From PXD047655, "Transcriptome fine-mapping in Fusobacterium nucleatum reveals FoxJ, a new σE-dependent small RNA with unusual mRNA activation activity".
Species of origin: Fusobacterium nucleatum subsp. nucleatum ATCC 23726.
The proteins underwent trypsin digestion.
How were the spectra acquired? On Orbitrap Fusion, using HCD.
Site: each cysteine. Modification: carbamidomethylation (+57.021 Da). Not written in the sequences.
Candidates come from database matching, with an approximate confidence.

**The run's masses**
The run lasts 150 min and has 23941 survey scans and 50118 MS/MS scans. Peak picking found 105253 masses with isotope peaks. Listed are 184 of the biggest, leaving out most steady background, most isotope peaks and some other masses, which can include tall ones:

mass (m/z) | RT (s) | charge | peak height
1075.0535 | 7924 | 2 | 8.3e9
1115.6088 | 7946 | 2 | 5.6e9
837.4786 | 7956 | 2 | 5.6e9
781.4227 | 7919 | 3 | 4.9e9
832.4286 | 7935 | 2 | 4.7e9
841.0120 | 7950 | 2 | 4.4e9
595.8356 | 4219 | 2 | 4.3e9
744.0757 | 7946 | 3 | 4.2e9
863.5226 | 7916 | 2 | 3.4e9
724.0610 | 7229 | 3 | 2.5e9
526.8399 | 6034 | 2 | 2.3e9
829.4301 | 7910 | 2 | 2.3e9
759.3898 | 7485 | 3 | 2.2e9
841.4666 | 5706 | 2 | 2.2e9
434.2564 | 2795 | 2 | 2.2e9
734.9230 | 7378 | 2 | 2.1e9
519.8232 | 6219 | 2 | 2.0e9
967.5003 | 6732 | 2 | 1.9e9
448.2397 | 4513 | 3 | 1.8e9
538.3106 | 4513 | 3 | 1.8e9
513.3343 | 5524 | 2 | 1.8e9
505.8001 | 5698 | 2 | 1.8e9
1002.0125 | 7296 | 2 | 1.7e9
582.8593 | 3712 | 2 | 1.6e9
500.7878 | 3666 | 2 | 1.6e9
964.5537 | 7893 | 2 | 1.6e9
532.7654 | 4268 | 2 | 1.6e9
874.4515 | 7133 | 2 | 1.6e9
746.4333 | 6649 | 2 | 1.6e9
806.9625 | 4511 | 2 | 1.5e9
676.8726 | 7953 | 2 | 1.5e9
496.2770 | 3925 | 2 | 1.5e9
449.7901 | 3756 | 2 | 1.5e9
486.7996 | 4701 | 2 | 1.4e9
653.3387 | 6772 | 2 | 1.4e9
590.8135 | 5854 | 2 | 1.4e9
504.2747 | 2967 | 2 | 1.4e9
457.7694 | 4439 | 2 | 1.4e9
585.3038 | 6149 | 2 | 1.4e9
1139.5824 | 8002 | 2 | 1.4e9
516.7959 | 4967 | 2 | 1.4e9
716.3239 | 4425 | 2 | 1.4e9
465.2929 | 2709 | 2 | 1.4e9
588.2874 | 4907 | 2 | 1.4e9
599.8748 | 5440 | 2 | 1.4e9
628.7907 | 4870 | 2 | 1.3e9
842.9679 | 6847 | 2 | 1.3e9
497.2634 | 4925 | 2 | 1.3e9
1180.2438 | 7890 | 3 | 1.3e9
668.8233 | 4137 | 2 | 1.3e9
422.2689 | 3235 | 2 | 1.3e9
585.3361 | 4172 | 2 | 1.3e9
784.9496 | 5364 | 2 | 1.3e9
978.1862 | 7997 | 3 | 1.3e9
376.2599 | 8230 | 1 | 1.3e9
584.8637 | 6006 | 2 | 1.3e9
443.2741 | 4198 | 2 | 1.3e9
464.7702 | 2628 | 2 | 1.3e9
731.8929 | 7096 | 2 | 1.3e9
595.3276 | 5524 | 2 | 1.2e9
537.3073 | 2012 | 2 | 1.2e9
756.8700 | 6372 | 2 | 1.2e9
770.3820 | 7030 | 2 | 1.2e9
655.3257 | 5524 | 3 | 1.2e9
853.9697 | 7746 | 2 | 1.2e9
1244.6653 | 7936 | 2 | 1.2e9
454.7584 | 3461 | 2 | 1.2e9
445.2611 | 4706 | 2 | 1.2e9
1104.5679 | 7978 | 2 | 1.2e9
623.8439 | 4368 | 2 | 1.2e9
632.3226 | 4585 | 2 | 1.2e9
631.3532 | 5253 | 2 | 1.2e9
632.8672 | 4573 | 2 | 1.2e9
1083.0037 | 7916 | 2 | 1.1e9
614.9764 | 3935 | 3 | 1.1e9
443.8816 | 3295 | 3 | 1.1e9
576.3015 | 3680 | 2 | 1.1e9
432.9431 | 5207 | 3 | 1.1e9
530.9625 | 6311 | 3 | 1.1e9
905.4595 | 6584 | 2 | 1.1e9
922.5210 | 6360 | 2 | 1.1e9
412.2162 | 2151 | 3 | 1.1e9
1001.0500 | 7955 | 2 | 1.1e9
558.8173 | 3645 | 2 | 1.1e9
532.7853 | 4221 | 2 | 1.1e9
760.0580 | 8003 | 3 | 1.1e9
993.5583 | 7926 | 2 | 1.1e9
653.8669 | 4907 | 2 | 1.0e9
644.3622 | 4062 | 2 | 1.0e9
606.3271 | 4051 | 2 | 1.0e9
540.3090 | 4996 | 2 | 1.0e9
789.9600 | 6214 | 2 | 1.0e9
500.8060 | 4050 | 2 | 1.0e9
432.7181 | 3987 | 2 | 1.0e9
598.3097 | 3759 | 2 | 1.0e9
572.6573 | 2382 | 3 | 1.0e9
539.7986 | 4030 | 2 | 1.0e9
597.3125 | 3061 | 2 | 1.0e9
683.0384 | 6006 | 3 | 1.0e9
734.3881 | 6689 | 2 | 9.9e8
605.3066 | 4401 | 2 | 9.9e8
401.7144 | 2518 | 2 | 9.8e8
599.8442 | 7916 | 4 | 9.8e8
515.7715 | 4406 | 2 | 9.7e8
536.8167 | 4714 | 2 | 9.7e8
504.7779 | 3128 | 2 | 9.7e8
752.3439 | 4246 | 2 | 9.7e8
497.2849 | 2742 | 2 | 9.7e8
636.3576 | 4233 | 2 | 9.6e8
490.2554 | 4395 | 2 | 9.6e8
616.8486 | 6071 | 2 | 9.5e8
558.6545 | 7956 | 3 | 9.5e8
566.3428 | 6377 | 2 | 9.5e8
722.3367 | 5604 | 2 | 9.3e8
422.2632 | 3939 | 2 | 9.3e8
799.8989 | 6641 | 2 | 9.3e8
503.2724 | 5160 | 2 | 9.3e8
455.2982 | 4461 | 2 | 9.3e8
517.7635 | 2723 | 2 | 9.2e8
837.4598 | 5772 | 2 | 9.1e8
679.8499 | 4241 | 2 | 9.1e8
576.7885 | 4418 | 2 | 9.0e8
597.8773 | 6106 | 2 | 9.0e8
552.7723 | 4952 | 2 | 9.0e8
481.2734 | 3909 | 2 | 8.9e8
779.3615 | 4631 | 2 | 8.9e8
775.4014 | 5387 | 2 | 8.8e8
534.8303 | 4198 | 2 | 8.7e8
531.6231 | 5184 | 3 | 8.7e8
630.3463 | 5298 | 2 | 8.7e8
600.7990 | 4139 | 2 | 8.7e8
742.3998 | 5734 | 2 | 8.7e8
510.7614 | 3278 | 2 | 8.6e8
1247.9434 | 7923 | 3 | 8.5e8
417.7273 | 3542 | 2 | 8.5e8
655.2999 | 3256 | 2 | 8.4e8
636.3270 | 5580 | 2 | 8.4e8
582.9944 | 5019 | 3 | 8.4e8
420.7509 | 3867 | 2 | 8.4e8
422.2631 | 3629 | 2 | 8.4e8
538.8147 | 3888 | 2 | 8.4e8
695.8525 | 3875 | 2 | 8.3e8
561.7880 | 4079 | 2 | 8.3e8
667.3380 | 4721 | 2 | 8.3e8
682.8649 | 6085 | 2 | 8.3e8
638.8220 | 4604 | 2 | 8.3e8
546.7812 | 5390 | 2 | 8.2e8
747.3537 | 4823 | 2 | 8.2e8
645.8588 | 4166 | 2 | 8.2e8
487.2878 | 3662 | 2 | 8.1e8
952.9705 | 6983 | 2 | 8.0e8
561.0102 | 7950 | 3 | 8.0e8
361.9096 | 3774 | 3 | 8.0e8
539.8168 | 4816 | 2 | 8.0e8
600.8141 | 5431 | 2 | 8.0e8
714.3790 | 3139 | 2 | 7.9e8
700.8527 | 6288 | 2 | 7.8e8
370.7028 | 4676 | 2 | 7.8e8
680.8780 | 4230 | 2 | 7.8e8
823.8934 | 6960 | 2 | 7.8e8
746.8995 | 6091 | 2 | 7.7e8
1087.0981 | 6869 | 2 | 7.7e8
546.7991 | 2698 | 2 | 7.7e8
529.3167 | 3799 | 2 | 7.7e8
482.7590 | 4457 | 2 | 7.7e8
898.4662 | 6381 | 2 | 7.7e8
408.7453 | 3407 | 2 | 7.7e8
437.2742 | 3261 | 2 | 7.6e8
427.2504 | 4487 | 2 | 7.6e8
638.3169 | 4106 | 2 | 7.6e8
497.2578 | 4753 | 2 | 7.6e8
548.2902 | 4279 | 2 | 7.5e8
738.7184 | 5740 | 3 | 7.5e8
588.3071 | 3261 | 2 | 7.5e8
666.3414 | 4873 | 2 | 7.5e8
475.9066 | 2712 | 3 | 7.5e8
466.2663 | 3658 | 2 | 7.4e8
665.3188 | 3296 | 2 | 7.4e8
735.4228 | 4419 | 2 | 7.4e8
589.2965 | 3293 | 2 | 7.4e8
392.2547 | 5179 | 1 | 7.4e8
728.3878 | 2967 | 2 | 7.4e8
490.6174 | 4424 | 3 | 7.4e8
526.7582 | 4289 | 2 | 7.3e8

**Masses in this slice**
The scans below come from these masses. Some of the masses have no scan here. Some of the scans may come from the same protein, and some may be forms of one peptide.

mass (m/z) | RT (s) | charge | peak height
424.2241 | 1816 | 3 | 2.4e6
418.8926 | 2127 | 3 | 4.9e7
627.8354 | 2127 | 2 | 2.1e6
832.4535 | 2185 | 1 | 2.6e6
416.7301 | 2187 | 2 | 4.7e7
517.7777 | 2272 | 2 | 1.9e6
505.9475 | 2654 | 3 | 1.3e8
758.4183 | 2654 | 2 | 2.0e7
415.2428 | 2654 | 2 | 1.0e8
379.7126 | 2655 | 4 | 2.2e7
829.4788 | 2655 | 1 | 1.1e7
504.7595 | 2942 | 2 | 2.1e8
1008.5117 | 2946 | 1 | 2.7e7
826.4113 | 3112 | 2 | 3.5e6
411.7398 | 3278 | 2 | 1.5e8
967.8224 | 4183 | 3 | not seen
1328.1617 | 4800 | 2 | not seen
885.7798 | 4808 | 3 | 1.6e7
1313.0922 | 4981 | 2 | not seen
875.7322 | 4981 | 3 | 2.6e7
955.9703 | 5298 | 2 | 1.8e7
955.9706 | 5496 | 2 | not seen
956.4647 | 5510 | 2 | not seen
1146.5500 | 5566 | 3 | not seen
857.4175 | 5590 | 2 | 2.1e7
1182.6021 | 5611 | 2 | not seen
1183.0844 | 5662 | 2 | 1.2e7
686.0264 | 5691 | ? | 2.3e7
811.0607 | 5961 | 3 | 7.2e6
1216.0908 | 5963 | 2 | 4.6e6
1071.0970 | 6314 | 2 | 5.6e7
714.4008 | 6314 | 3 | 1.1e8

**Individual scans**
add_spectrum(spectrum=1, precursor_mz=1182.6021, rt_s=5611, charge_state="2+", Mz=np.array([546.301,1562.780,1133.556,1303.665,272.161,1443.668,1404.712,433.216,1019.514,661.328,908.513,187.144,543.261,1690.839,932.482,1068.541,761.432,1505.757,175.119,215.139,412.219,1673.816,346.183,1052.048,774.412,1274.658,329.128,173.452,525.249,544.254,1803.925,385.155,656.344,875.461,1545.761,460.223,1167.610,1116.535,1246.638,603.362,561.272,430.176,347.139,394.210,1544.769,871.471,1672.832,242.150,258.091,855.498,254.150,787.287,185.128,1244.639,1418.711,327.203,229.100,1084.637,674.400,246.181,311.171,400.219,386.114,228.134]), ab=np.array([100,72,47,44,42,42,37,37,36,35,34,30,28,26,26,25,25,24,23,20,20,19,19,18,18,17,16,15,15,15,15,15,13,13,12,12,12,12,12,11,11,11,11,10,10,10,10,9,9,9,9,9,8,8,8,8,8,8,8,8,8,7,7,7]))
Fragment ions:
m/z 175.119: y1
m/z 346.183: y3
m/z 433.216: y4
m/z 546.301: y5
m/z 661.328: y6
m/z 774.412: y7
m/z 875.461: y8
m/z 932.482: y9
m/z 1019.514: y10
m/z 1133.556: y11
m/z 1246.638: y12
m/z 1303.665: y13
m/z 1404.712: y14
m/z 1505.757: y15
m/z 1562.780: y16
m/z 1690.839: y17
m/z 1803.925: y18
m/z 215.139: b2
m/z 272.161: b3
m/z 561.272: b6
m/z 1116.535: y11-17
m/z 1544.769: y16-18
m/z 1545.761: y16-17
m/z 1672.832: y17-18
m/z 1673.816: y17-17
m/z 254.150: b3-18
m/z 543.261: b6-18
m/z 656.344: b7-18
m/z 187.144: a2
m/z 185.128: internal AL
m/z 228.134: internal LN
m/z 242.150: internal LQ
m/z 347.139: internal GMSA
m/z 400.219: internal SALQ
Candidate: TIGMSALQGTTGLNSGTIDLSGNR
Reliability: 0.90

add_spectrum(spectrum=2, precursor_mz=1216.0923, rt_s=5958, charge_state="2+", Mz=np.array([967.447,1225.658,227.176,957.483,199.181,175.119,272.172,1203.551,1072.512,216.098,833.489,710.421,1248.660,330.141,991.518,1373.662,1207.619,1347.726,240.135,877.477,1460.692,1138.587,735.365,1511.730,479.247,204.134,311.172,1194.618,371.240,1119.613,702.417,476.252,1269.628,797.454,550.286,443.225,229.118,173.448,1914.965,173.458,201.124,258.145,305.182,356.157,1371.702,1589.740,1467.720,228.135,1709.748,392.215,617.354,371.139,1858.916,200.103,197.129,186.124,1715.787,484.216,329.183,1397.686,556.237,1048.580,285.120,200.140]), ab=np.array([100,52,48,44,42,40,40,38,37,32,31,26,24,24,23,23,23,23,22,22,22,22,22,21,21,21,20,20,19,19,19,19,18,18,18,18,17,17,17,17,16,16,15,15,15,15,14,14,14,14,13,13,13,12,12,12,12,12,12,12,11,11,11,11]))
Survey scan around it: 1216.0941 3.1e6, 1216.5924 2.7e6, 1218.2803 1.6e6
Fragment ions:
m/z 204.134: y2
m/z 305.182: y3
m/z 392.215: y4
m/z 479.247: y5
m/z 550.286: y6
m/z 735.365: y8
m/z 877.477: y9
m/z 991.518: y10
m/z 1138.587: y11
m/z 1269.628: y12
m/z 1397.686: y13
m/z 1511.730: y14
m/z 1858.916: y17
m/z 200.103: b3
m/z 186.124: y2-18
m/z 484.216: b6-18
m/z 556.237: b7-17
Candidate: GAASNTASFLNQMFNK(me)GQASSTGK
Reliability: 0.90

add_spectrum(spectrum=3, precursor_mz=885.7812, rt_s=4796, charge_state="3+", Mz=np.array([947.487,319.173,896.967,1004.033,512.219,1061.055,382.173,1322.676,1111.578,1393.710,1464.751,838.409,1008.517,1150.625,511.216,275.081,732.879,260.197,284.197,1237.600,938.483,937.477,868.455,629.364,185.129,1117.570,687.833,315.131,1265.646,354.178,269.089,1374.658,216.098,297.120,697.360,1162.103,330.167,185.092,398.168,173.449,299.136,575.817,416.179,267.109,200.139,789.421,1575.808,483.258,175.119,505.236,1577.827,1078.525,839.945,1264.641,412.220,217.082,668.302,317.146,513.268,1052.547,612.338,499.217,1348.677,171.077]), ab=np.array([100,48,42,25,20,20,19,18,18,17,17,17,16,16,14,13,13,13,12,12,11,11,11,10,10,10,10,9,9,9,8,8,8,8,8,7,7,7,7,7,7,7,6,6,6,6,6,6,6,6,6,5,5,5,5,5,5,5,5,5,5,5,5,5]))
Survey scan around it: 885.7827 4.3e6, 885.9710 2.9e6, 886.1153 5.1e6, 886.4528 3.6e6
Fragment ions:
m/z 175.119: y1
m/z 319.173: y3
m/z 505.236: y5
m/z 668.302: y6
m/z 838.409: y8
m/z 937.477: y9
m/z 1008.517: y10
m/z 1150.625: y11
m/z 575.817: y11^2
m/z 1265.646: y12
m/z 1322.676: y13
m/z 1393.710: y14
m/z 697.360: y14^2
m/z 1464.751: y15
m/z 732.879: y15^2
m/z 1577.827: y16
m/z 789.421: y16^2
m/z 839.945: y17^2
m/z 868.455: y18^2
m/z 896.967: y19^2
m/z 947.487: y20^2
m/z 1004.033: y21^2
m/z 1061.055: y22^2
m/z 1162.103: y24^2
m/z 1111.578: b24^2
m/z 938.483: y20-18^2
m/z 1052.547: y22-17^2
m/z 315.131: b4-18
m/z 416.179: b5-18
m/z 185.129: internal IA
m/z 216.098: internal TN
m/z 299.136: internal TTN-18
m/z 317.146: internal TTN
Candidate: GSSTTTNITGGTIAAGDK(me)AVGLYADGSR
Reliability: 0.90

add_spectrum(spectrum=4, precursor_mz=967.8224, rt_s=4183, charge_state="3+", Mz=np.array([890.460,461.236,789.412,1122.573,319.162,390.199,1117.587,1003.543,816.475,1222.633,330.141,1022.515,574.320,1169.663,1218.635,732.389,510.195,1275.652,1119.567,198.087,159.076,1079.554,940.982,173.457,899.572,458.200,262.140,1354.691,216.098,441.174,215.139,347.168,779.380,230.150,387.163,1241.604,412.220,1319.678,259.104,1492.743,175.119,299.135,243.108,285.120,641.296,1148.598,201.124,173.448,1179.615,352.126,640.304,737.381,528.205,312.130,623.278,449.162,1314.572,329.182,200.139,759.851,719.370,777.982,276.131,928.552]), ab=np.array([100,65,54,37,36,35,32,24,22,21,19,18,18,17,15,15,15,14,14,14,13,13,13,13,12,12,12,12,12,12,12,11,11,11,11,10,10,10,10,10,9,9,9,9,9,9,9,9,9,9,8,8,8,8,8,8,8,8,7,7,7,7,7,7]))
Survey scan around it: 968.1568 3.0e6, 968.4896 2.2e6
Fragment ions:
m/z 262.140: y2
m/z 319.162: y3
m/z 390.199: y4
m/z 461.236: y5
m/z 574.320: y6
m/z 732.389: y8
m/z 789.412: y9
m/z 890.460: y10
m/z 1003.543: y11
m/z 1117.587: y12
m/z 1218.635: y13
m/z 1319.678: y14
m/z 940.982: y20^2
m/z 1022.515: y21^2
m/z 1122.573: y23^2
m/z 1222.633: y25^2
m/z 159.076: b2
m/z 216.098: b3
m/z 330.141: b4
m/z 458.200: b5
m/z 329.182: y7-18^2
m/z 198.087: b3-18
m/z 312.130: b4-18
m/z 441.174: b5-17
m/z 528.205: b6-17
m/z 640.304: b7-18
m/z 641.296: b7-17
m/z 200.139: internal K(me)G
m/z 201.124: internal SI
m/z 215.139: internal IT
m/z 230.150: internal SK(me)
m/z 243.108: internal NQ
m/z 259.104: internal SGN
m/z 387.163: internal SGNQ
Candidate: ASGNQSISLYSK(me)GSSTTTNITGGTIAAGDK
Reliability: 0.80

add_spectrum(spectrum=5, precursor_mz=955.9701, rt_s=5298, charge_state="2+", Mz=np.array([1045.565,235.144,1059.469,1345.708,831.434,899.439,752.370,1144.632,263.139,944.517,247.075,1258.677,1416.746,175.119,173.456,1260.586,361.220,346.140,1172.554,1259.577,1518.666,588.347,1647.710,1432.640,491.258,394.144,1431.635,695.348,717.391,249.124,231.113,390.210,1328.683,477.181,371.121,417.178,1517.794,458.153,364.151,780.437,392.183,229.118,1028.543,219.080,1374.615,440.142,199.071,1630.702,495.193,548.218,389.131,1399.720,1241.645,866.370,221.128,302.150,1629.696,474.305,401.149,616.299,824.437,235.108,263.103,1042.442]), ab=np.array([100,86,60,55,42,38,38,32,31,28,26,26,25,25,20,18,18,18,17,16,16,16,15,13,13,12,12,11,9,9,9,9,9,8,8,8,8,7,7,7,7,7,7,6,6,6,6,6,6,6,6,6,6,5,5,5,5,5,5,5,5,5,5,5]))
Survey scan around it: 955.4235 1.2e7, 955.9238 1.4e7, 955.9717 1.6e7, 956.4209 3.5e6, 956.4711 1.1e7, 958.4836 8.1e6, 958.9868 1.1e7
Fragment ions:
m/z 175.119: y1
m/z 361.220: y3
m/z 474.305: y4
m/z 588.347: y5
m/z 717.391: y6
m/z 831.434: y7
m/z 944.517: y8
m/z 1045.565: y9
m/z 1144.632: y10
m/z 1258.677: y11
m/z 1345.708: y12
m/z 1416.746: y13
m/z 1517.794: y14
m/z 247.075: b2
m/z 394.144: b3
m/z 495.193: b4
m/z 866.370: b8
m/z 1028.543: y9-17
m/z 1241.645: y11-17
m/z 1328.683: y12-17
m/z 1399.720: y13-17
m/z 477.181: b4-18
m/z 548.218: b5-18
m/z 219.080: a2
m/z 221.128: internal FT-28
m/z 231.113: internal FT-18
m/z 235.108: internal DF-28
m/z 249.124: internal FT
m/z 263.103: internal DF
m/z 346.140: internal DFT-18
m/z 364.151: internal DFT
Candidate: MDFTASNVTINENISVR
Reliability: 0.99

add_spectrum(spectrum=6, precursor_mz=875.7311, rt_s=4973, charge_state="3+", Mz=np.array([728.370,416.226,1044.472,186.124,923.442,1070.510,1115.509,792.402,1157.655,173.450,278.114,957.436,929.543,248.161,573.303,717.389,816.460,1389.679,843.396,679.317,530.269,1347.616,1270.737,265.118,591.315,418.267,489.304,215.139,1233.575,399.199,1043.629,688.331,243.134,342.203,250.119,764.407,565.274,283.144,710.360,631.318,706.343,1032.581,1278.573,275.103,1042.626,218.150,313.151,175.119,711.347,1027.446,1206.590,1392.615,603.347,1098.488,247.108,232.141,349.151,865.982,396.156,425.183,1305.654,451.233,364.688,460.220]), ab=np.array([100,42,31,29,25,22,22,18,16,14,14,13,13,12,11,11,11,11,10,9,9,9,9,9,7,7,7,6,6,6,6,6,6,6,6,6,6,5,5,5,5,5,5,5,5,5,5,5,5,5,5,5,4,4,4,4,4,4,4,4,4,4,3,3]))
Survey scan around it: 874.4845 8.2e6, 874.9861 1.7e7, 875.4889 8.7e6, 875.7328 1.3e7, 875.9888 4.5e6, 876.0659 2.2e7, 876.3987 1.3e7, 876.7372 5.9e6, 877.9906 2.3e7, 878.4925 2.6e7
Fragment ions:
m/z 175.119: y1
m/z 232.141: y2
m/z 416.226: y4
m/z 530.269: y5
m/z 631.318: y6
m/z 728.370: y7
m/z 364.688: y7^2
m/z 843.396: y8
m/z 957.436: y9
m/z 1044.472: y10
m/z 1115.509: y11
m/z 1278.573: y12
m/z 1392.615: y13
m/z 243.134: b2
m/z 451.233: b4
m/z 565.274: b5
m/z 283.144: b5^2
m/z 679.317: b7
m/z 792.402: b8
m/z 923.442: b9
m/z 1070.510: b10
m/z 1233.575: b11
m/z 1347.616: b12
m/z 399.199: y4-17
m/z 710.360: y7-18
m/z 711.347: y7-17
m/z 1027.446: y10-17
m/z 1098.488: y11-17
m/z 215.139: a2
m/z 764.407: a8
m/z 250.119: internal YN-28
m/z 278.114: internal YN
m/z 313.151: internal PTN
m/z 349.151: internal NYA
m/z 425.183: internal FYN
Candidate: LEAHNGGLMFYNYASNDPTNPSGR
Reliability: 0.99

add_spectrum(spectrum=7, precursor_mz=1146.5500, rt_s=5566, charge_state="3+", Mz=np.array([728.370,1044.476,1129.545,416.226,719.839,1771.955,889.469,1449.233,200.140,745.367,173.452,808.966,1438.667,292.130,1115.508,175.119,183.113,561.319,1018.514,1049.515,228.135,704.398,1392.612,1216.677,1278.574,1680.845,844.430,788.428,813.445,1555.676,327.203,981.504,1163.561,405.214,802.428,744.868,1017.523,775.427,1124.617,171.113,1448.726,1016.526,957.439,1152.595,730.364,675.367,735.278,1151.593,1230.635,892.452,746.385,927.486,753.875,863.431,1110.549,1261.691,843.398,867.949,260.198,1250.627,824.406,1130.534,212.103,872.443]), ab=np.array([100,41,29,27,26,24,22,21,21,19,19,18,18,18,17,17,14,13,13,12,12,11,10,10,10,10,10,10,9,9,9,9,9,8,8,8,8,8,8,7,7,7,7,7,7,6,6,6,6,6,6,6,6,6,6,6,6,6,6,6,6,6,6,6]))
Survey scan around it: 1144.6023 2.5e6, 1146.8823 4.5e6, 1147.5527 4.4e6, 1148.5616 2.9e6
Fragment ions:
m/z 175.119: y1
m/z 416.226: y4
m/z 728.370: y7
m/z 843.398: y8
m/z 957.439: y9
m/z 1044.476: y10
m/z 1115.508: y11
m/z 1278.574: y12
m/z 1392.612: y13
m/z 1555.676: y14
m/z 171.113: b2
m/z 1261.691: b12
m/z 802.428: b16^2
m/z 867.949: b17^2
m/z 228.135: internal GGL
m/z 327.203: internal PTK
Candidate: IGISNPTKLEAHN(deam)GGLMFYNYASNDPTNPSGR picked at isotope +1
Reliability: 0.90

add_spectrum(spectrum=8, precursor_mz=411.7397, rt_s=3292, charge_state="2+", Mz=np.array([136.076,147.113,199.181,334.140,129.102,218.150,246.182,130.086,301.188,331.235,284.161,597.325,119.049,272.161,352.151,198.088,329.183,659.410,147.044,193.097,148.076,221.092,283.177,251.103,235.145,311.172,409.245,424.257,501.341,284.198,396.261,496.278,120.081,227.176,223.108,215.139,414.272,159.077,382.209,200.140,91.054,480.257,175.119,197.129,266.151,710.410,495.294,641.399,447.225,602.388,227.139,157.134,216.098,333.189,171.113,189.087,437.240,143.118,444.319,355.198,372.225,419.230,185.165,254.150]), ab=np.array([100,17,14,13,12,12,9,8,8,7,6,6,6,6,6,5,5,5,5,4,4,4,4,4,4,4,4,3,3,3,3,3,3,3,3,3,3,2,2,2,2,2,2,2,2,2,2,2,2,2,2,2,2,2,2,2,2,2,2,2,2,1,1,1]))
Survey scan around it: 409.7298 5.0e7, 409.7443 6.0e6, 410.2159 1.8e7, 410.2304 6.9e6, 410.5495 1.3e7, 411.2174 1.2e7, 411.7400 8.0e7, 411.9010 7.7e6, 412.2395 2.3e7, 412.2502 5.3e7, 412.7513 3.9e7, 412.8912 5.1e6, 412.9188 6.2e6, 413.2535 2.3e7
Fragment ions:
m/z 147.113: y1
m/z 218.150: y2
m/z 331.235: y3
m/z 444.319: y4
m/z 501.341: y5
m/z 602.388: y6
m/z 659.410: y7
m/z 221.092: b2
m/z 129.102: y1-18
m/z 130.086: y1-17
m/z 200.140: y2-18
m/z 641.399: y7-18
m/z 193.097: a2
m/z 143.118: internal GL-28
m/z 159.077: internal GT
m/z 171.113: internal GL
m/z 198.088: internal GTG-18
m/z 216.098: internal GTG
m/z 254.150: internal TGL-18
m/z 272.161: internal TGL
m/z 284.198: internal GLL
m/z 329.183: internal GTGL
m/z 136.076: Y immonium
Candidate: YGTGLLAK
Reliability: 0.99
Likely also present: ILTSYVK (2+), giving b2 227.176, y2 246.182, y3 409.245, y4 496.278, y5 597.325, y6 710.410

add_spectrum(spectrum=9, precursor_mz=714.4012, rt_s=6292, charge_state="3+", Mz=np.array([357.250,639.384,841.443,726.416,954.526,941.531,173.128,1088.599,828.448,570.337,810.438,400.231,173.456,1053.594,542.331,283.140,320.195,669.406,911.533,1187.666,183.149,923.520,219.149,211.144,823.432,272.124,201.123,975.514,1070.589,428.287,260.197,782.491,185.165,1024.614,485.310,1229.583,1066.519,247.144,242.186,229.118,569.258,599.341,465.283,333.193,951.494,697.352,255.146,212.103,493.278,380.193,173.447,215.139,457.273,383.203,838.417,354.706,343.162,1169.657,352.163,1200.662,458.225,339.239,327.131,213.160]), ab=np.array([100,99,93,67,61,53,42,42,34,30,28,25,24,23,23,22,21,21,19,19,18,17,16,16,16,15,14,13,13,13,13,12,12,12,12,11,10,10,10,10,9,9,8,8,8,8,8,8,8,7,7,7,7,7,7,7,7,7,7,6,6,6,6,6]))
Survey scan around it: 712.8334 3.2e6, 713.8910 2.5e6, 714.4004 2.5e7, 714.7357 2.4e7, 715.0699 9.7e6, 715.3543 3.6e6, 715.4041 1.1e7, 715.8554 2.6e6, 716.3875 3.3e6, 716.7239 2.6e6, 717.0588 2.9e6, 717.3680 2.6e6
Fragment ions:
m/z 260.197: y2
m/z 357.250: y3
m/z 428.287: y4
m/z 485.310: y5
m/z 542.331: y6
m/z 639.384: y7
m/z 320.195: y7^2
m/z 726.416: y8
m/z 841.443: y9
m/z 954.526: y10
m/z 1053.594: y11
m/z 1200.662: y12
m/z 242.186: b2
m/z 599.341: b5
m/z 828.448: b8
m/z 941.531: b9
m/z 1088.599: b10
m/z 1187.666: b11
m/z 339.239: y3-18
m/z 354.706: y8-18^2
m/z 823.432: y9-18
m/z 810.438: b8-18
m/z 923.520: b9-18
m/z 1070.589: b10-18
m/z 1169.657: b11-18
m/z 183.149: internal PI-28
m/z 185.165: internal VL-28
m/z 201.123: internal LD-28
m/z 211.144: internal PI
m/z 212.103: internal PGG
m/z 213.160: internal VL
m/z 215.139: internal TL
m/z 219.149: internal FV-28
m/z 229.118: internal LD
m/z 247.144: internal FV
m/z 283.140: internal PGGA
m/z 380.193: internal PGGAP
m/z 493.278: internal PGGAPI
Candidate: LKLEDGATLFVLDSPGGAPIK
Reliability: 0.99

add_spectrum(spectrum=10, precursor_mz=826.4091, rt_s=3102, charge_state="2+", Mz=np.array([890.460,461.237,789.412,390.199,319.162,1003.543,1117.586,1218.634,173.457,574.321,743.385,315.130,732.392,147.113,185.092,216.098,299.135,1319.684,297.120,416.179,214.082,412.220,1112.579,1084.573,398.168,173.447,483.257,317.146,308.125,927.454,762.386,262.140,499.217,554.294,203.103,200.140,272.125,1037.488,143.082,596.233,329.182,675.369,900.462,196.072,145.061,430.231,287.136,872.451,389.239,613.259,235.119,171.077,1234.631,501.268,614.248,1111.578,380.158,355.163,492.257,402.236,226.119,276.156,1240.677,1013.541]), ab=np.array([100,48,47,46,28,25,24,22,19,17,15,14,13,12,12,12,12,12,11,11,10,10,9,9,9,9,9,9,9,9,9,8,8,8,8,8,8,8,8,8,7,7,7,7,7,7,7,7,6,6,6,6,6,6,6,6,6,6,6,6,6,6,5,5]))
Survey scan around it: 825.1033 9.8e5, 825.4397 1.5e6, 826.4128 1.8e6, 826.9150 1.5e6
Against scan 3, the neutral mass is about 1003.52 Da lighter. Shifted by that mass: that scan's y11 to 147.113 (y1 here), y13 to 319.162 (y3 here), y14 to 390.199 (y4 here), y15 to 461.237 (y5 here), y16 to 574.321 (y6 here).
Fragment ions:
m/z 147.113: y1
m/z 262.140: y2
m/z 319.162: y3
m/z 390.199: y4
m/z 461.237: y5
m/z 574.321: y6
m/z 675.369: y7
m/z 732.392: y8
m/z 789.412: y9
m/z 890.460: y10
m/z 1003.543: y11
m/z 1117.586: y12
m/z 1218.634: y13
m/z 1319.684: y14
m/z 145.061: b2
m/z 872.451: y10-18
m/z 214.082: b3-18
m/z 315.130: b4-18
m/z 416.179: b5-18
m/z 143.082: internal AA
m/z 185.092: internal TT-18
m/z 203.103: internal TT
m/z 216.098: internal TN
m/z 299.135: internal TTN-18
m/z 317.146: internal TTN
m/z 329.182: internal TNI
m/z 430.231: internal TTNI
Candidate: GSSTTTNITGGTIAAGDK
Reliability: 0.99
Likely also present: EEVERGQVLAKPGSIHPHTNFK (3+), giving y6 743.385, b8 927.454, b10 1111.578, y11 1234.631

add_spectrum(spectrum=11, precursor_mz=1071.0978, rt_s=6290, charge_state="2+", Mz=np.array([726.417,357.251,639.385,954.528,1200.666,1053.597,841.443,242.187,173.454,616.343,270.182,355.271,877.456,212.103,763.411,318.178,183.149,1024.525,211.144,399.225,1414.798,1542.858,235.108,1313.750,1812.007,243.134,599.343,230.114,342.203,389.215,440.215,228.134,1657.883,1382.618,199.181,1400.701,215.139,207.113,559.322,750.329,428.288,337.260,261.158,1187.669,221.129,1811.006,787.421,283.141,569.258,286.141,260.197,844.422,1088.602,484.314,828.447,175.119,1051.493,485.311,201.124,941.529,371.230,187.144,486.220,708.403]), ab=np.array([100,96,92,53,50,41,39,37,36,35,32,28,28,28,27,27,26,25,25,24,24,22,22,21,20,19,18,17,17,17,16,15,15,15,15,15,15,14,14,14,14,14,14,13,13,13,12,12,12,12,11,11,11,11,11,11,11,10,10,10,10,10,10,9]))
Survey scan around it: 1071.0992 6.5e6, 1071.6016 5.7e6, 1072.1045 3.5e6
Same neutral mass as scan 9, in a different charge state and at about the same time. The peaks in common include scan 9's y4, y5, y7, y8, y9, y10, y11 and y12.
Fragment ions:
m/z 260.197: y2
m/z 357.251: y3
m/z 428.288: y4
m/z 485.311: y5
m/z 639.385: y7
m/z 726.417: y8
m/z 841.443: y9
m/z 954.528: y10
m/z 1053.597: y11
m/z 1200.666: y12
m/z 1313.750: y13
m/z 1414.798: y14
m/z 1542.858: y16
m/z 1657.883: y17
m/z 242.187: b2
m/z 355.271: b3
m/z 484.314: b4
m/z 599.343: b5
m/z 828.447: b8
m/z 941.529: b9
m/z 1088.602: b10
m/z 1187.669: b11
m/z 763.411: y16-17^2
m/z 337.260: b3-18
m/z 183.149: internal PI-28
m/z 187.144: internal TL-28
m/z 211.144: internal PI
m/z 212.103: internal PGG
m/z 215.139: internal TL
m/z 230.114: internal GAT
m/z 243.134: internal LE
m/z 283.141: internal PGGA
m/z 371.230: internal KLE
Candidate: LKLEDGATLFVLDSPGGAPIK
Reliability: 0.99

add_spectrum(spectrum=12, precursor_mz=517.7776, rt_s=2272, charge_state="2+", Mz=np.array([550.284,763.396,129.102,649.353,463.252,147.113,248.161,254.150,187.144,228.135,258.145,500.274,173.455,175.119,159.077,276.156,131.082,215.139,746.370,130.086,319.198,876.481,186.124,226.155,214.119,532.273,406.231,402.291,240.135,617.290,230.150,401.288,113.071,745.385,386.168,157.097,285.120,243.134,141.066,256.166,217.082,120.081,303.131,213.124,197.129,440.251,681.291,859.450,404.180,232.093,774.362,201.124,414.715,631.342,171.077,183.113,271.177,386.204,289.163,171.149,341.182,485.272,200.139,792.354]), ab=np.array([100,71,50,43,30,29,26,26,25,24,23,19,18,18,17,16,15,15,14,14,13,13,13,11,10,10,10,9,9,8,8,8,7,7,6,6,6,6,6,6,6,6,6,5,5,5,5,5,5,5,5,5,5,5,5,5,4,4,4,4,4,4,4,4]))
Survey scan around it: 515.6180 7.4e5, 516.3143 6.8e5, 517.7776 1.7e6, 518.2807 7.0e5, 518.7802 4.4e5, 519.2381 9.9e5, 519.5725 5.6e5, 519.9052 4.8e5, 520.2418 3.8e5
Fragment ions:
m/z 147.113: y1
m/z 248.161: y2
m/z 319.198: y3
m/z 406.231: y4
m/z 463.252: y5
m/z 550.284: y6
m/z 649.353: y7
m/z 763.396: y8
m/z 876.481: y9
m/z 159.077: b2
m/z 386.204: b4
m/z 485.272: b5
m/z 129.102: y1-18
m/z 130.086: y1-17
m/z 230.150: y2-18
m/z 532.273: y6-18
m/z 631.342: y7-18
m/z 745.385: y8-18
m/z 746.370: y8-17
m/z 859.450: y9-17
m/z 141.066: b2-18
m/z 254.150: b3-18
m/z 131.082: a2
m/z 186.124: internal NV-28
m/z 187.144: internal TI-28
m/z 197.129: internal TI-18
m/z 200.139: internal IN-28
m/z 214.119: internal NV
m/z 215.139: internal TI
m/z 228.135: internal IN
m/z 232.093: internal SGS
m/z 303.131: internal SGSA
Candidate: GTINVSGSATK
Reliability: 0.99

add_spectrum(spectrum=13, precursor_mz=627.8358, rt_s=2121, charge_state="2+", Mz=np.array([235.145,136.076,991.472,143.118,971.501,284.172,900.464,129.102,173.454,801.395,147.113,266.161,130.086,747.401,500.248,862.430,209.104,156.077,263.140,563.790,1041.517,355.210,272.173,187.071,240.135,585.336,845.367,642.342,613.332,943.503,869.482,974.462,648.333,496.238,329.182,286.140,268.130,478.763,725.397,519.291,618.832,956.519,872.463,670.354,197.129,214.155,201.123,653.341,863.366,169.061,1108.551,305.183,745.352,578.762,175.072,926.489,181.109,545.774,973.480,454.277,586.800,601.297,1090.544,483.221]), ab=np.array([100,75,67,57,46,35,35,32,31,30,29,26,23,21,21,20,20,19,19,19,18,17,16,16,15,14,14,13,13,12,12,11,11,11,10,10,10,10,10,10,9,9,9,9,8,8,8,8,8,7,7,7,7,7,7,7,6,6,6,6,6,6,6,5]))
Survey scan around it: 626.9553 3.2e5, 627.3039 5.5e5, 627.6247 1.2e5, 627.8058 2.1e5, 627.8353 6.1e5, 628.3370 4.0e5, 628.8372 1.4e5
Fragment ions:
m/z 147.113: y1
m/z 284.172: y2
m/z 355.210: y3
m/z 454.277: y4
m/z 642.342: y6
m/z 926.489: y9
m/z 1041.517: y10
m/z 214.155: b2
m/z 329.182: b3
m/z 500.248: b5
m/z 613.332: b6
m/z 670.354: b7
m/z 801.395: b8
m/z 900.464: b9
m/z 971.501: b10
m/z 1108.551: b11
m/z 129.102: y1-18
m/z 130.086: y1-17
m/z 266.161: y2-18
m/z 197.129: b2-17
m/z 483.221: b5-17
m/z 1090.544: b11-18
m/z 545.774: b11-18^2
m/z 585.336: a6
m/z 872.463: a9
m/z 943.503: a10
m/z 618.832: precursor-18^2
Candidate: AK(me)DGNIGMVAHK
Reliability: 0.85

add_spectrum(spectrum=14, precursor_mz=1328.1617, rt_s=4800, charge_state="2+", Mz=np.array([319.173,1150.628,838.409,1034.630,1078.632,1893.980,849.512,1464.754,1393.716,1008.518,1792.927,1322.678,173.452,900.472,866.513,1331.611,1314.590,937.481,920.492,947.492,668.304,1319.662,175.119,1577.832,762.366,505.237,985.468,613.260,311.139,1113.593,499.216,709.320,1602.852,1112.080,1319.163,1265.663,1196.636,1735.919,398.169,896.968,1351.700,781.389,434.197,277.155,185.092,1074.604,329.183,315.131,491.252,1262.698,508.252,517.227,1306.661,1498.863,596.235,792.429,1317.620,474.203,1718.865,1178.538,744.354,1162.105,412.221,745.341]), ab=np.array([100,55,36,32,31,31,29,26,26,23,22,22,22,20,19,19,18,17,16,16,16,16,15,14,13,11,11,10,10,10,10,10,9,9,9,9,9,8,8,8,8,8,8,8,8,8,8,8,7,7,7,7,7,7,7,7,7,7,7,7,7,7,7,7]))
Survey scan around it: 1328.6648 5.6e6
Same neutral mass as scan 3, at another charge and at about the same time. Shared peaks include scan 3's y12, y13, y14, y15, y16, y19^2, y20^2 and y24^2.
Fragment ions:
m/z 175.119: y1
m/z 319.173: y3
m/z 434.197: y4
m/z 505.237: y5
m/z 668.304: y6
m/z 781.389: y7
m/z 838.409: y8
m/z 937.481: y9
m/z 1008.518: y10
m/z 1150.628: y11
m/z 1265.663: y12
m/z 1322.678: y13
m/z 1393.716: y14
m/z 1464.754: y15
m/z 1577.832: y16
m/z 1735.919: y18
m/z 1792.927: y19
m/z 896.968: y19^2
m/z 1893.980: y20
m/z 947.492: y20^2
m/z 1162.105: y24^2
m/z 762.366: b8
m/z 1718.865: b19
m/z 315.131: b4-18
m/z 517.227: b6-18
m/z 744.354: b8-18
m/z 745.341: b8-17
m/z 900.472: b20-18^2
m/z 1319.163: precursor-18^2
m/z 1319.662: precursor-17^2
m/z 277.155: internal LY
m/z 329.183: internal TNI
Candidate: GSSTTTNITGGTIAAGDK(me)AVGLYADGSR
Reliability: 0.90

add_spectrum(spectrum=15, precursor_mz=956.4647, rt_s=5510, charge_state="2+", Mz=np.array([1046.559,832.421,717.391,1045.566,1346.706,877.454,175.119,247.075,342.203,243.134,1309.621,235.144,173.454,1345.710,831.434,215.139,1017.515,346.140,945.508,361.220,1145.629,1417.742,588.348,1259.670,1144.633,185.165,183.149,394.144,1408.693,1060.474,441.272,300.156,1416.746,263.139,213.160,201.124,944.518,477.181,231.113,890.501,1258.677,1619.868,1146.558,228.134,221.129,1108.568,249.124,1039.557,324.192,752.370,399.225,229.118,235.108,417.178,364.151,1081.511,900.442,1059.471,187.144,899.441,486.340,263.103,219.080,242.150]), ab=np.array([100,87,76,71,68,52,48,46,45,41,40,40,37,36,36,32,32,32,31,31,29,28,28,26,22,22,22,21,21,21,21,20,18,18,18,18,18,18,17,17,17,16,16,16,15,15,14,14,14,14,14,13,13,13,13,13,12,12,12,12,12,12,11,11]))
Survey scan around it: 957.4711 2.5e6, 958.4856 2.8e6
Compared with scan 5, the neutral mass is about 0.99 Da heavier. Recurring here: that scan's b2, b3, y1, y3, y5 and y6. Moved by the same mass: that scan's y7 to 832.421, y8 to 945.508, y9 to 1046.559, y10 to 1145.629, y11 to 1259.670.
Fragment ions:
m/z 175.119: y1
m/z 361.220: y3
m/z 588.348: y5
m/z 717.391: y6
m/z 832.421: y7
m/z 945.508: y8
m/z 1046.559: y9
m/z 1145.629: y10
m/z 1259.670: y11
m/z 1346.706: y12
m/z 1417.742: y13
m/z 247.075: b2
m/z 394.144: b3
m/z 477.181: b4-18
m/z 219.080: a2
m/z 346.140: internal DFT-18
m/z 364.151: internal DFT
Candidate: MDFTASNVTIN(deam)ENISVR
Reliability: 0.75
Also possible: MDFTASN(deam)VTINENISVR (prob. 0.10); MDFTASNVTINENISVR picked at isotope +1 (prob. 0.10)

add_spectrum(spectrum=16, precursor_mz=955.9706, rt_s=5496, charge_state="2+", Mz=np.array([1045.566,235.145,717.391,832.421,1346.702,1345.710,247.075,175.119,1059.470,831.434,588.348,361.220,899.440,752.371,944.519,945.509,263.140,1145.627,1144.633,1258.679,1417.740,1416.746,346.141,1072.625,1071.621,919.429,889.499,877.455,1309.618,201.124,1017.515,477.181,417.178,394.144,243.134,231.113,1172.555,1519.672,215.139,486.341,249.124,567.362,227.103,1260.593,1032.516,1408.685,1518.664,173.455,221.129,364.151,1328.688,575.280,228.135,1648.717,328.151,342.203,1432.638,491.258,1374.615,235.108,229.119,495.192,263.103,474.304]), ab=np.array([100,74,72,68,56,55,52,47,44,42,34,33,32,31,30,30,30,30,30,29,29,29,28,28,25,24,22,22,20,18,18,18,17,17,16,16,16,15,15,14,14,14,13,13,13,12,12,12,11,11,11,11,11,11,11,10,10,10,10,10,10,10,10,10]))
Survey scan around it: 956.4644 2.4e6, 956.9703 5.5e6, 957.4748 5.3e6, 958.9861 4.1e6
Same precursor as scan 5, but 3 min later. The peaks in common include that scan's y6, y7, y8, y9, y10, y11, y12 and y13.
Fragment ions:
m/z 175.119: y1
m/z 361.220: y3
m/z 474.304: y4
m/z 588.348: y5
m/z 717.391: y6
m/z 831.434: y7
m/z 944.519: y8
m/z 1045.566: y9
m/z 1144.633: y10
m/z 1258.679: y11
m/z 1345.710: y12
m/z 1416.746: y13
m/z 247.075: b2
m/z 394.144: b3
m/z 495.192: b4
m/z 1328.688: y12-17
m/z 477.181: b4-18
m/z 346.141: internal DFT-18
m/z 364.151: internal DFT
m/z 1145.627: y10+i
m/z 1346.702: y12+i
m/z 1417.740: y13+i
Candidate: MDFTASNVTINENISVR
Reliability: 0.99

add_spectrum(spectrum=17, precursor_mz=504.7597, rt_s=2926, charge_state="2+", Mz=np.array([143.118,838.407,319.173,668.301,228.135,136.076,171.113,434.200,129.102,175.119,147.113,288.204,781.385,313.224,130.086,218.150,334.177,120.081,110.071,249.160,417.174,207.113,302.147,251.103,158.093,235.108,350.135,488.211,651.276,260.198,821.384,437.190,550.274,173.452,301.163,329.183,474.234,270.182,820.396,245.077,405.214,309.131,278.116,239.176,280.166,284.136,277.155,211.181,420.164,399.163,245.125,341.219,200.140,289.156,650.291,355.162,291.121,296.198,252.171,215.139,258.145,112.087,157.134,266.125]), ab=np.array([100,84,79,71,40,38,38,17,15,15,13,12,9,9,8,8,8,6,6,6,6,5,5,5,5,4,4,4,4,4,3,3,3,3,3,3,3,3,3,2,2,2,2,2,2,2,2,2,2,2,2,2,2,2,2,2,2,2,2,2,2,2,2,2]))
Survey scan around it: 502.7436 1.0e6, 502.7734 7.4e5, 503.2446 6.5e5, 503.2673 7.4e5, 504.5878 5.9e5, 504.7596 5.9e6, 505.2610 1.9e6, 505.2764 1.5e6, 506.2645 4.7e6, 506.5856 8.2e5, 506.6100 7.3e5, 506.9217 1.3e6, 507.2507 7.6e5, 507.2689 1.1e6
Against scan 14, the neutral mass is about 1646.80 Da lighter. Shared peaks include that scan's y1, y3, y4, y6, y7 and y8.
Fragment ions:
m/z 175.119: y1
m/z 319.173: y3
m/z 434.200: y4
m/z 668.301: y6
m/z 781.385: y7
m/z 838.407: y8
m/z 171.113: b2
m/z 228.135: b3
m/z 341.219: b4
m/z 158.093: y1-17
m/z 245.125: y2-17
m/z 301.163: y3-18
m/z 302.147: y3-17
m/z 417.174: y4-17
m/z 488.211: y5-17
m/z 650.291: y6-18
m/z 651.276: y6-17
m/z 820.396: y8-18
m/z 821.384: y8-17
m/z 143.118: a2
m/z 200.140: a3
m/z 313.224: a4
m/z 207.113: internal YA-28
m/z 235.108: internal YA
m/z 249.160: internal LY-28
m/z 270.182: internal VGL
m/z 277.155: internal LY
m/z 334.177: internal GLY
m/z 350.135: internal YAD
m/z 405.214: internal GLYA
m/z 112.087: R-17 immonium
m/z 136.076: Y immonium
Candidate: AVGLYADGSR
Reliability: 0.99

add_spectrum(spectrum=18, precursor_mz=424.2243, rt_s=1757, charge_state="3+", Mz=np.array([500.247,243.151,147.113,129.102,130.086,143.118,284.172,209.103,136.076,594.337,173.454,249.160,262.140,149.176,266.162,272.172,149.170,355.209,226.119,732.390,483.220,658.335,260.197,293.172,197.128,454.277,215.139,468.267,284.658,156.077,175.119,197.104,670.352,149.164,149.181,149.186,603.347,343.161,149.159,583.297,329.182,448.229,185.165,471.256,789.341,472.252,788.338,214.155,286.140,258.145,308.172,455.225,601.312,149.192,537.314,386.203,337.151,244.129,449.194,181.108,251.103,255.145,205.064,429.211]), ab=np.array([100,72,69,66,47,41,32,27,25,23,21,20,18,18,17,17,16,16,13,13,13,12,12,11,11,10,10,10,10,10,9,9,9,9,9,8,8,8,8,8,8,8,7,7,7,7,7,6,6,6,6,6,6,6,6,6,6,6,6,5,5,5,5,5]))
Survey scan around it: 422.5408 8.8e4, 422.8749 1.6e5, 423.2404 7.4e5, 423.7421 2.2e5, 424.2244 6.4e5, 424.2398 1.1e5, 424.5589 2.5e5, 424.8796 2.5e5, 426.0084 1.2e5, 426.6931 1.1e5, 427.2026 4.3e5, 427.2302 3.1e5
Against scan 13, the neutral mass is about 15.99 Da heavier. Shared peaks include scan 13's b2, b3, b5, b7, y1, y2, y3 and y4. Shifted by that mass: scan 13's y6 to 658.335.
Fragment ions:
m/z 147.113: y1
m/z 284.172: y2
m/z 355.209: y3
m/z 454.277: y4
m/z 601.312: y5
m/z 658.335: y6
m/z 214.155: b2
m/z 329.182: b3
m/z 386.203: b4
m/z 500.247: b5
m/z 670.352: b7
m/z 129.102: y1-18
m/z 130.086: y1-17
m/z 266.162: y2-18
m/z 537.314: y5-64
m/z 594.337: y6-64
m/z 197.128: b2-17
m/z 483.220: b5-17
m/z 472.252: a5
m/z 308.172: internal VAH
m/z 429.211: internal K(me)DGN
Candidate: AK(me)DGNIGM(ox)VAHK
Reliability: 0.85

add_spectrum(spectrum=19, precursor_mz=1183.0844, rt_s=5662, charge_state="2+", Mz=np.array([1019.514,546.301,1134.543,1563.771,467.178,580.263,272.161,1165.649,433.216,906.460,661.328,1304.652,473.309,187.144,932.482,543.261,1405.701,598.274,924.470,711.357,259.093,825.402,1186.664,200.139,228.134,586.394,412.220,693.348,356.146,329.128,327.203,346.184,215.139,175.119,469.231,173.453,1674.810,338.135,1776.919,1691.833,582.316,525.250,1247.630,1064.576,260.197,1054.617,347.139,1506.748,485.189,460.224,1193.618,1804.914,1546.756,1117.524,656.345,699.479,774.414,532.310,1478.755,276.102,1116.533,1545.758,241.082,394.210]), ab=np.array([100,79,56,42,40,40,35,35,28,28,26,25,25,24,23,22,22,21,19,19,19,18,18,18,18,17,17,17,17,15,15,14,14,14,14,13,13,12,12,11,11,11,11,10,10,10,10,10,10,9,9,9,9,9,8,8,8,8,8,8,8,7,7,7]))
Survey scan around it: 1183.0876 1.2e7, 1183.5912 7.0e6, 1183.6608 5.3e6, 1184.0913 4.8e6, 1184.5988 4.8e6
Relative to scan 1, this peptide measures about 0.96 Da heavier. The peaks in common include that scan's y1, y3, y4, y5, y6, y7, y9 and y10. Shifted by that mass: scan 1's y11 to 1134.543, y13 to 1304.652, y14 to 1405.701, y15 to 1506.748, y16 to 1563.771.
Fragment ions:
m/z 175.119: y1
m/z 346.184: y3
m/z 433.216: y4
m/z 546.301: y5
m/z 661.328: y6
m/z 774.414: y7
m/z 932.482: y9
m/z 1019.514: y10
m/z 1134.543: y11
m/z 1247.630: y12
m/z 1304.652: y13
m/z 1405.701: y14
m/z 1506.748: y15
m/z 1563.771: y16
m/z 1691.833: y17
m/z 1804.914: y18
m/z 215.139: b2
m/z 272.161: b3
m/z 1116.533: y11-18
m/z 1117.524: y11-17
m/z 1545.758: y16-18
m/z 1546.756: y16-17
m/z 1674.810: y17-17
m/z 543.261: b6-18
m/z 656.345: b7-18
m/z 187.144: a2
m/z 276.102: internal GMS
m/z 347.139: internal GMSA
Candidate: TIGMSALQGTTGLN(deam)SGTIDLSGNR
Reliability: 0.99

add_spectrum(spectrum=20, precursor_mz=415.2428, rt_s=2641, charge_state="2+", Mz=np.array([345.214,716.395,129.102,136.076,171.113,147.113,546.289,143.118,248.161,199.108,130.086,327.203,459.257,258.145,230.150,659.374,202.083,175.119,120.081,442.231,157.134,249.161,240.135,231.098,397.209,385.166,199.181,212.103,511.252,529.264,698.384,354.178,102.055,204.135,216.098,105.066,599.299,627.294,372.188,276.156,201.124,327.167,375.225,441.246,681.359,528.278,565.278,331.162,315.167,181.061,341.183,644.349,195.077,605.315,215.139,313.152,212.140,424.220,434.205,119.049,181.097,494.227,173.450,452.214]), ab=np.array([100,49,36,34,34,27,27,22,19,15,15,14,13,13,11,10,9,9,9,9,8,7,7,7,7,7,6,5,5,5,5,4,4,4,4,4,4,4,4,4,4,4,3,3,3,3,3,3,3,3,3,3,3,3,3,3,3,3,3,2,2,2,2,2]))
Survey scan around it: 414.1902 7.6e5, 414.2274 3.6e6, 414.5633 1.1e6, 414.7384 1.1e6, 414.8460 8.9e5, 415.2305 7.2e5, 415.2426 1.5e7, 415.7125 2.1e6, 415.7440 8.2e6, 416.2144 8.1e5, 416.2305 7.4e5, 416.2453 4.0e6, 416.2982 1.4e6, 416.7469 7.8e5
Fragment ions:
m/z 147.113: y1
m/z 248.161: y2
m/z 345.214: y3
m/z 459.257: y4
m/z 546.289: y5
m/z 659.374: y6
m/z 716.395: y7
m/z 171.113: b2
m/z 129.102: y1-18
m/z 130.086: y1-17
m/z 230.150: y2-18
m/z 327.203: y3-18
m/z 441.246: y4-18
m/z 442.231: y4-17
m/z 528.278: y5-18
m/z 529.264: y5-17
m/z 698.384: y7-18
m/z 143.118: a2
m/z 181.097: internal PT-18
m/z 199.108: internal PT
m/z 201.124: internal IS
m/z 202.083: internal SN
m/z 212.103: internal NP
m/z 240.135: internal GIS-18
m/z 258.145: internal GIS
m/z 313.152: internal NPT
m/z 315.167: internal ISN
m/z 372.188: internal GISN
Candidate: IGISNPTK
Reliability: 0.99

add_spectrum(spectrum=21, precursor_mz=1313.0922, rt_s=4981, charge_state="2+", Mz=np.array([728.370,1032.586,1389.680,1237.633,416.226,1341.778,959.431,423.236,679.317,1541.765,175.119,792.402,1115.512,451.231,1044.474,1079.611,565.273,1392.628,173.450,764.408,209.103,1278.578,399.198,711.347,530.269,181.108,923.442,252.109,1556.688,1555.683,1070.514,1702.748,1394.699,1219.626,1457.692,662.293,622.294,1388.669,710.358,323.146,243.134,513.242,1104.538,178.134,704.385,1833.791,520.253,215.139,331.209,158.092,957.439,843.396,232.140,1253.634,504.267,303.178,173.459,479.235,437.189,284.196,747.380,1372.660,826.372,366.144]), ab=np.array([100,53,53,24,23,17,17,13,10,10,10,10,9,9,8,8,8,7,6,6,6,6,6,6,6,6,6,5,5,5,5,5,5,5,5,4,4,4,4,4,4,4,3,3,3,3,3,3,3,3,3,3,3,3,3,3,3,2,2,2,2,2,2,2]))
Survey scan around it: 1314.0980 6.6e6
The same neutral mass as scan 6, in a different charge state and at about the same time. The peaks in common include scan 6's y5, y7, y8, y9, y10, y11, y12 and y13.
Fragment ions:
m/z 175.119: y1
m/z 232.140: y2
m/z 416.226: y4
m/z 530.269: y5
m/z 728.370: y7
m/z 843.396: y8
m/z 957.439: y9
m/z 1044.474: y10
m/z 1115.512: y11
m/z 1278.578: y12
m/z 1392.628: y13
m/z 1555.683: y14
m/z 1702.748: y15
m/z 1833.791: y16
m/z 243.134: b2
m/z 451.231: b4
m/z 565.273: b5
m/z 622.294: b6
m/z 679.317: b7
m/z 792.402: b8
m/z 923.442: b9
m/z 1070.514: b10
m/z 158.092: y1-17
m/z 399.198: y4-17
m/z 513.242: y5-17
m/z 710.358: y7-18
m/z 711.347: y7-17
m/z 826.372: y8-17
m/z 662.293: b7-17
m/z 215.139: a2
m/z 423.236: a4
m/z 764.408: a8
m/z 181.108: internal AH-28
m/z 209.103: internal AH
m/z 252.109: internal HN
m/z 323.146: internal AHN
m/z 1556.688: y14+i
Candidate: LEAHNGGLMFYNYASNDPTNPSGR
Reliability: 0.99

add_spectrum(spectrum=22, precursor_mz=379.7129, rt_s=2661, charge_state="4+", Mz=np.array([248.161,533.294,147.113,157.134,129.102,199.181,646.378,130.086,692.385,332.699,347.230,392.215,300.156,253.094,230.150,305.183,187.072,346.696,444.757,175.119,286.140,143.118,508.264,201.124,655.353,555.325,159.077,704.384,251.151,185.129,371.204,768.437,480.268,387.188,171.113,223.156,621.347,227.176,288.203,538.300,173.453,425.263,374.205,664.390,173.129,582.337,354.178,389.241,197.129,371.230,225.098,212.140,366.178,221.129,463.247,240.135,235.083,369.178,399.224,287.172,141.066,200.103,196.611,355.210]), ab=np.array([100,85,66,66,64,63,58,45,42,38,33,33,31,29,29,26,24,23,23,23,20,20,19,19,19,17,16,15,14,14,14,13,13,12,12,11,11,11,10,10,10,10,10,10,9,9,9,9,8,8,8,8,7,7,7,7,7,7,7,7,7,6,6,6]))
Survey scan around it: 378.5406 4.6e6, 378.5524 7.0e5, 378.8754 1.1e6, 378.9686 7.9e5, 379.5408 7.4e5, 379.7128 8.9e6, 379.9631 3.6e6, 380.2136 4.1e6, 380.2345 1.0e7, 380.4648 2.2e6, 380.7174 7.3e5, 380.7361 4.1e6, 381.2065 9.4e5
Fragment ions:
m/z 147.113: y1
m/z 248.161: y2
m/z 305.183: y3
m/z 392.215: y4
m/z 196.611: y4^2
m/z 463.247: y5
m/z 185.129: b2
m/z 555.325: b5
m/z 692.385: b6
m/z 346.696: b6^2
m/z 129.102: y1-18
m/z 130.086: y1-17
m/z 230.150: y2-18
m/z 287.172: y3-18
m/z 374.205: y4-18
m/z 538.300: b5-17
m/z 444.757: b8-18^2
m/z 157.134: a2
m/z 664.390: a6
m/z 371.204: internal NNK(me)
m/z 508.264: internal NNK(me)H
Candidate: AINNK(me)HITFASGTK
Reliability: 0.85

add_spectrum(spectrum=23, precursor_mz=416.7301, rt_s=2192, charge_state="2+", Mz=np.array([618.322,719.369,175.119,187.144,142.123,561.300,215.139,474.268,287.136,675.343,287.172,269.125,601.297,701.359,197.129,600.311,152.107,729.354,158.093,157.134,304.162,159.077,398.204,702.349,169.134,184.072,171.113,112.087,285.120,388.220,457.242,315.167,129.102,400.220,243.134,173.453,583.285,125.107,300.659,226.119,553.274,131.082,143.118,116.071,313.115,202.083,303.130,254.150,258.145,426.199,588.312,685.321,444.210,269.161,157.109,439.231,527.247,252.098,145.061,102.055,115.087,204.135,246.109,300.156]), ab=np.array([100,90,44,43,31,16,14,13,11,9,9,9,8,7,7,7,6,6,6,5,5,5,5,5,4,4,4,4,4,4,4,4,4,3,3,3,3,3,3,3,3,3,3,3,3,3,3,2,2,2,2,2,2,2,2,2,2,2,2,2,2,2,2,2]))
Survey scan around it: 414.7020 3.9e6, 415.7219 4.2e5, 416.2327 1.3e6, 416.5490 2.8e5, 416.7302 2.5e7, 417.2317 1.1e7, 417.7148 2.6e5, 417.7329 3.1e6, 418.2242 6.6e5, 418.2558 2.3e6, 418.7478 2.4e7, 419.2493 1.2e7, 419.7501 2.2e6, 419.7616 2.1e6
Fragment ions:
m/z 175.119: y1
m/z 304.162: y2
m/z 474.268: y4
m/z 561.300: y5
m/z 618.322: y6
m/z 719.369: y7
m/z 215.139: b2
m/z 157.109: y1-18
m/z 158.093: y1-17
m/z 287.136: y2-17
m/z 400.220: y3-17
m/z 457.242: y4-17
m/z 600.311: y6-18
m/z 601.297: y6-17
m/z 300.659: y6-18^2
m/z 701.359: y7-18
m/z 702.349: y7-17
m/z 197.129: b2-18
m/z 254.150: b3-18
m/z 398.204: b5-18
m/z 187.144: a2
m/z 131.082: internal TG-28
m/z 143.118: internal GL-28
m/z 145.061: internal GS
m/z 159.077: internal TG
m/z 171.113: internal GL
m/z 184.072: internal GSG-18
m/z 202.083: internal GSG
m/z 243.134: internal LE
m/z 246.109: internal TGS
m/z 258.145: internal SGL
m/z 300.156: internal GLE
m/z 303.130: internal TGSG
m/z 315.167: internal GSGL
m/z 102.055: E immonium
m/z 112.087: R-17 immonium
Candidate: ITGSGLER
Reliability: 0.98

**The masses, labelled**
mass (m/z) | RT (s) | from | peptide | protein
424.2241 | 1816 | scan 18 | AK(me)DGNIGM(ox)VAHK | Autotransporter beta-domain protein (D5RDJ8)
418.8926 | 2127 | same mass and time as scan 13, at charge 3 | AK(me)DGNIGMVAHK | Autotransporter beta-domain protein (D5RDJ8)
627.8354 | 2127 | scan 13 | AK(me)DGNIGMVAHK | Autotransporter beta-domain protein (D5RDJ8)
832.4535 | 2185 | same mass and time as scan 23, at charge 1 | ITGSGLER | Autotransporter beta-domain protein (D5RDJ8)
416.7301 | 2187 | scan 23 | ITGSGLER | Autotransporter beta-domain protein (D5RDJ8)
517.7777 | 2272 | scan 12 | GTINVSGSATK | Autotransporter beta-domain protein (D5RDJ8)
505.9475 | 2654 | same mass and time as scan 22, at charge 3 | AINNK(me)HITFASGTK | Autotransporter beta-domain protein (D5RDJ8)
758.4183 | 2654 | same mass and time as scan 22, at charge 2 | AINNK(me)HITFASGTK | Autotransporter beta-domain protein (D5RDJ8)
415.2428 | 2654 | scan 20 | IGISNPTK | Autotransporter beta-domain protein (D5RDJ8)
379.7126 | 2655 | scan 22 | AINNK(me)HITFASGTK | Autotransporter beta-domain protein (D5RDJ8)
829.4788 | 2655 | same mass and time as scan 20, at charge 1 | IGISNPTK | Autotransporter beta-domain protein (D5RDJ8)
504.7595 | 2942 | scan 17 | AVGLYADGSR | Autotransporter beta-domain protein (D5RDJ8)
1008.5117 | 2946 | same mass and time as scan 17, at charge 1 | AVGLYADGSR | Autotransporter beta-domain protein (D5RDJ8)
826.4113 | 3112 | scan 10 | GSSTTTNITGGTIAAGDK | Autotransporter beta-domain protein (D5RDJ8)
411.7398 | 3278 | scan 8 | YGTGLLAK | Autotransporter beta-domain protein (D5RDJ8)
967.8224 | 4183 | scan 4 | ASGNQSISLYSK(me)GSSTTTNITGGTIAAGDK (uncertain) | Autotransporter beta-domain protein (D5RDJ8), if the peptide is right
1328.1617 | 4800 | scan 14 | GSSTTTNITGGTIAAGDK(me)AVGLYADGSR | Autotransporter beta-domain protein (D5RDJ8)
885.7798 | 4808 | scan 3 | GSSTTTNITGGTIAAGDK(me)AVGLYADGSR | Autotransporter beta-domain protein (D5RDJ8)
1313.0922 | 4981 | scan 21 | LEAHNGGLMFYNYASNDPTNPSGR | Autotransporter beta-domain protein (D5RDJ8)
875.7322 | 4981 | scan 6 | LEAHNGGLMFYNYASNDPTNPSGR | Autotransporter beta-domain protein (D5RDJ8)
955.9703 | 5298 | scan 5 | MDFTASNVTINENISVR | Autotransporter beta-domain protein (D5RDJ8)
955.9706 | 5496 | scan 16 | MDFTASNVTINENISVR | Autotransporter beta-domain protein (D5RDJ8)
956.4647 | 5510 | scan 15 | MDFTASNVTIN(deam)ENISVR (modification uncertain) | Autotransporter beta-domain protein (D5RDJ8)
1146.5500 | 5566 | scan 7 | IGISNPTKLEAHN(deam)GGLMFYNYASNDPTNPSGR picked at isotope +1 | Autotransporter beta-domain protein (D5RDJ8)
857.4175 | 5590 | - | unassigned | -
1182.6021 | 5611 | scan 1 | TIGMSALQGTTGLNSGTIDLSGNR | Autotransporter beta-domain protein (D5RDJ8)
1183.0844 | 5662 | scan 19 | TIGMSALQGTTGLN(deam)SGTIDLSGNR | Autotransporter beta-domain protein (D5RDJ8)
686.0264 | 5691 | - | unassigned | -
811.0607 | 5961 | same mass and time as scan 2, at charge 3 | GAASNTASFLNQMFNK(me)GQASSTGK | Autotransporter beta-domain protein (D5RDJ8)
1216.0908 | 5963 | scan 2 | GAASNTASFLNQMFNK(me)GQASSTGK | Autotransporter beta-domain protein (D5RDJ8)
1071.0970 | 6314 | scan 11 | LKLEDGATLFVLDSPGGAPIK | Autotransporter beta-domain protein (D5RDJ8)
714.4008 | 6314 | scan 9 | LKLEDGATLFVLDSPGGAPIK | Autotransporter beta-domain protein (D5RDJ8)

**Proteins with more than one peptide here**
- Scans 1, 2, 3, 5, 6, 7, 8, 9, 10, 11, 12, 13, 14, 15, 16, 17, 18, 19, 20, 21, 22 and 23: 15 peptides of Autotransporter beta-domain protein (HMPREF0397_1283, D5RDJ8). These scans cover residues 704-726, 730-751, 766-797, 828-887, 909-932, 935-955 and 1008-1024 of its 2368 residues. Scan 4 may belong here too.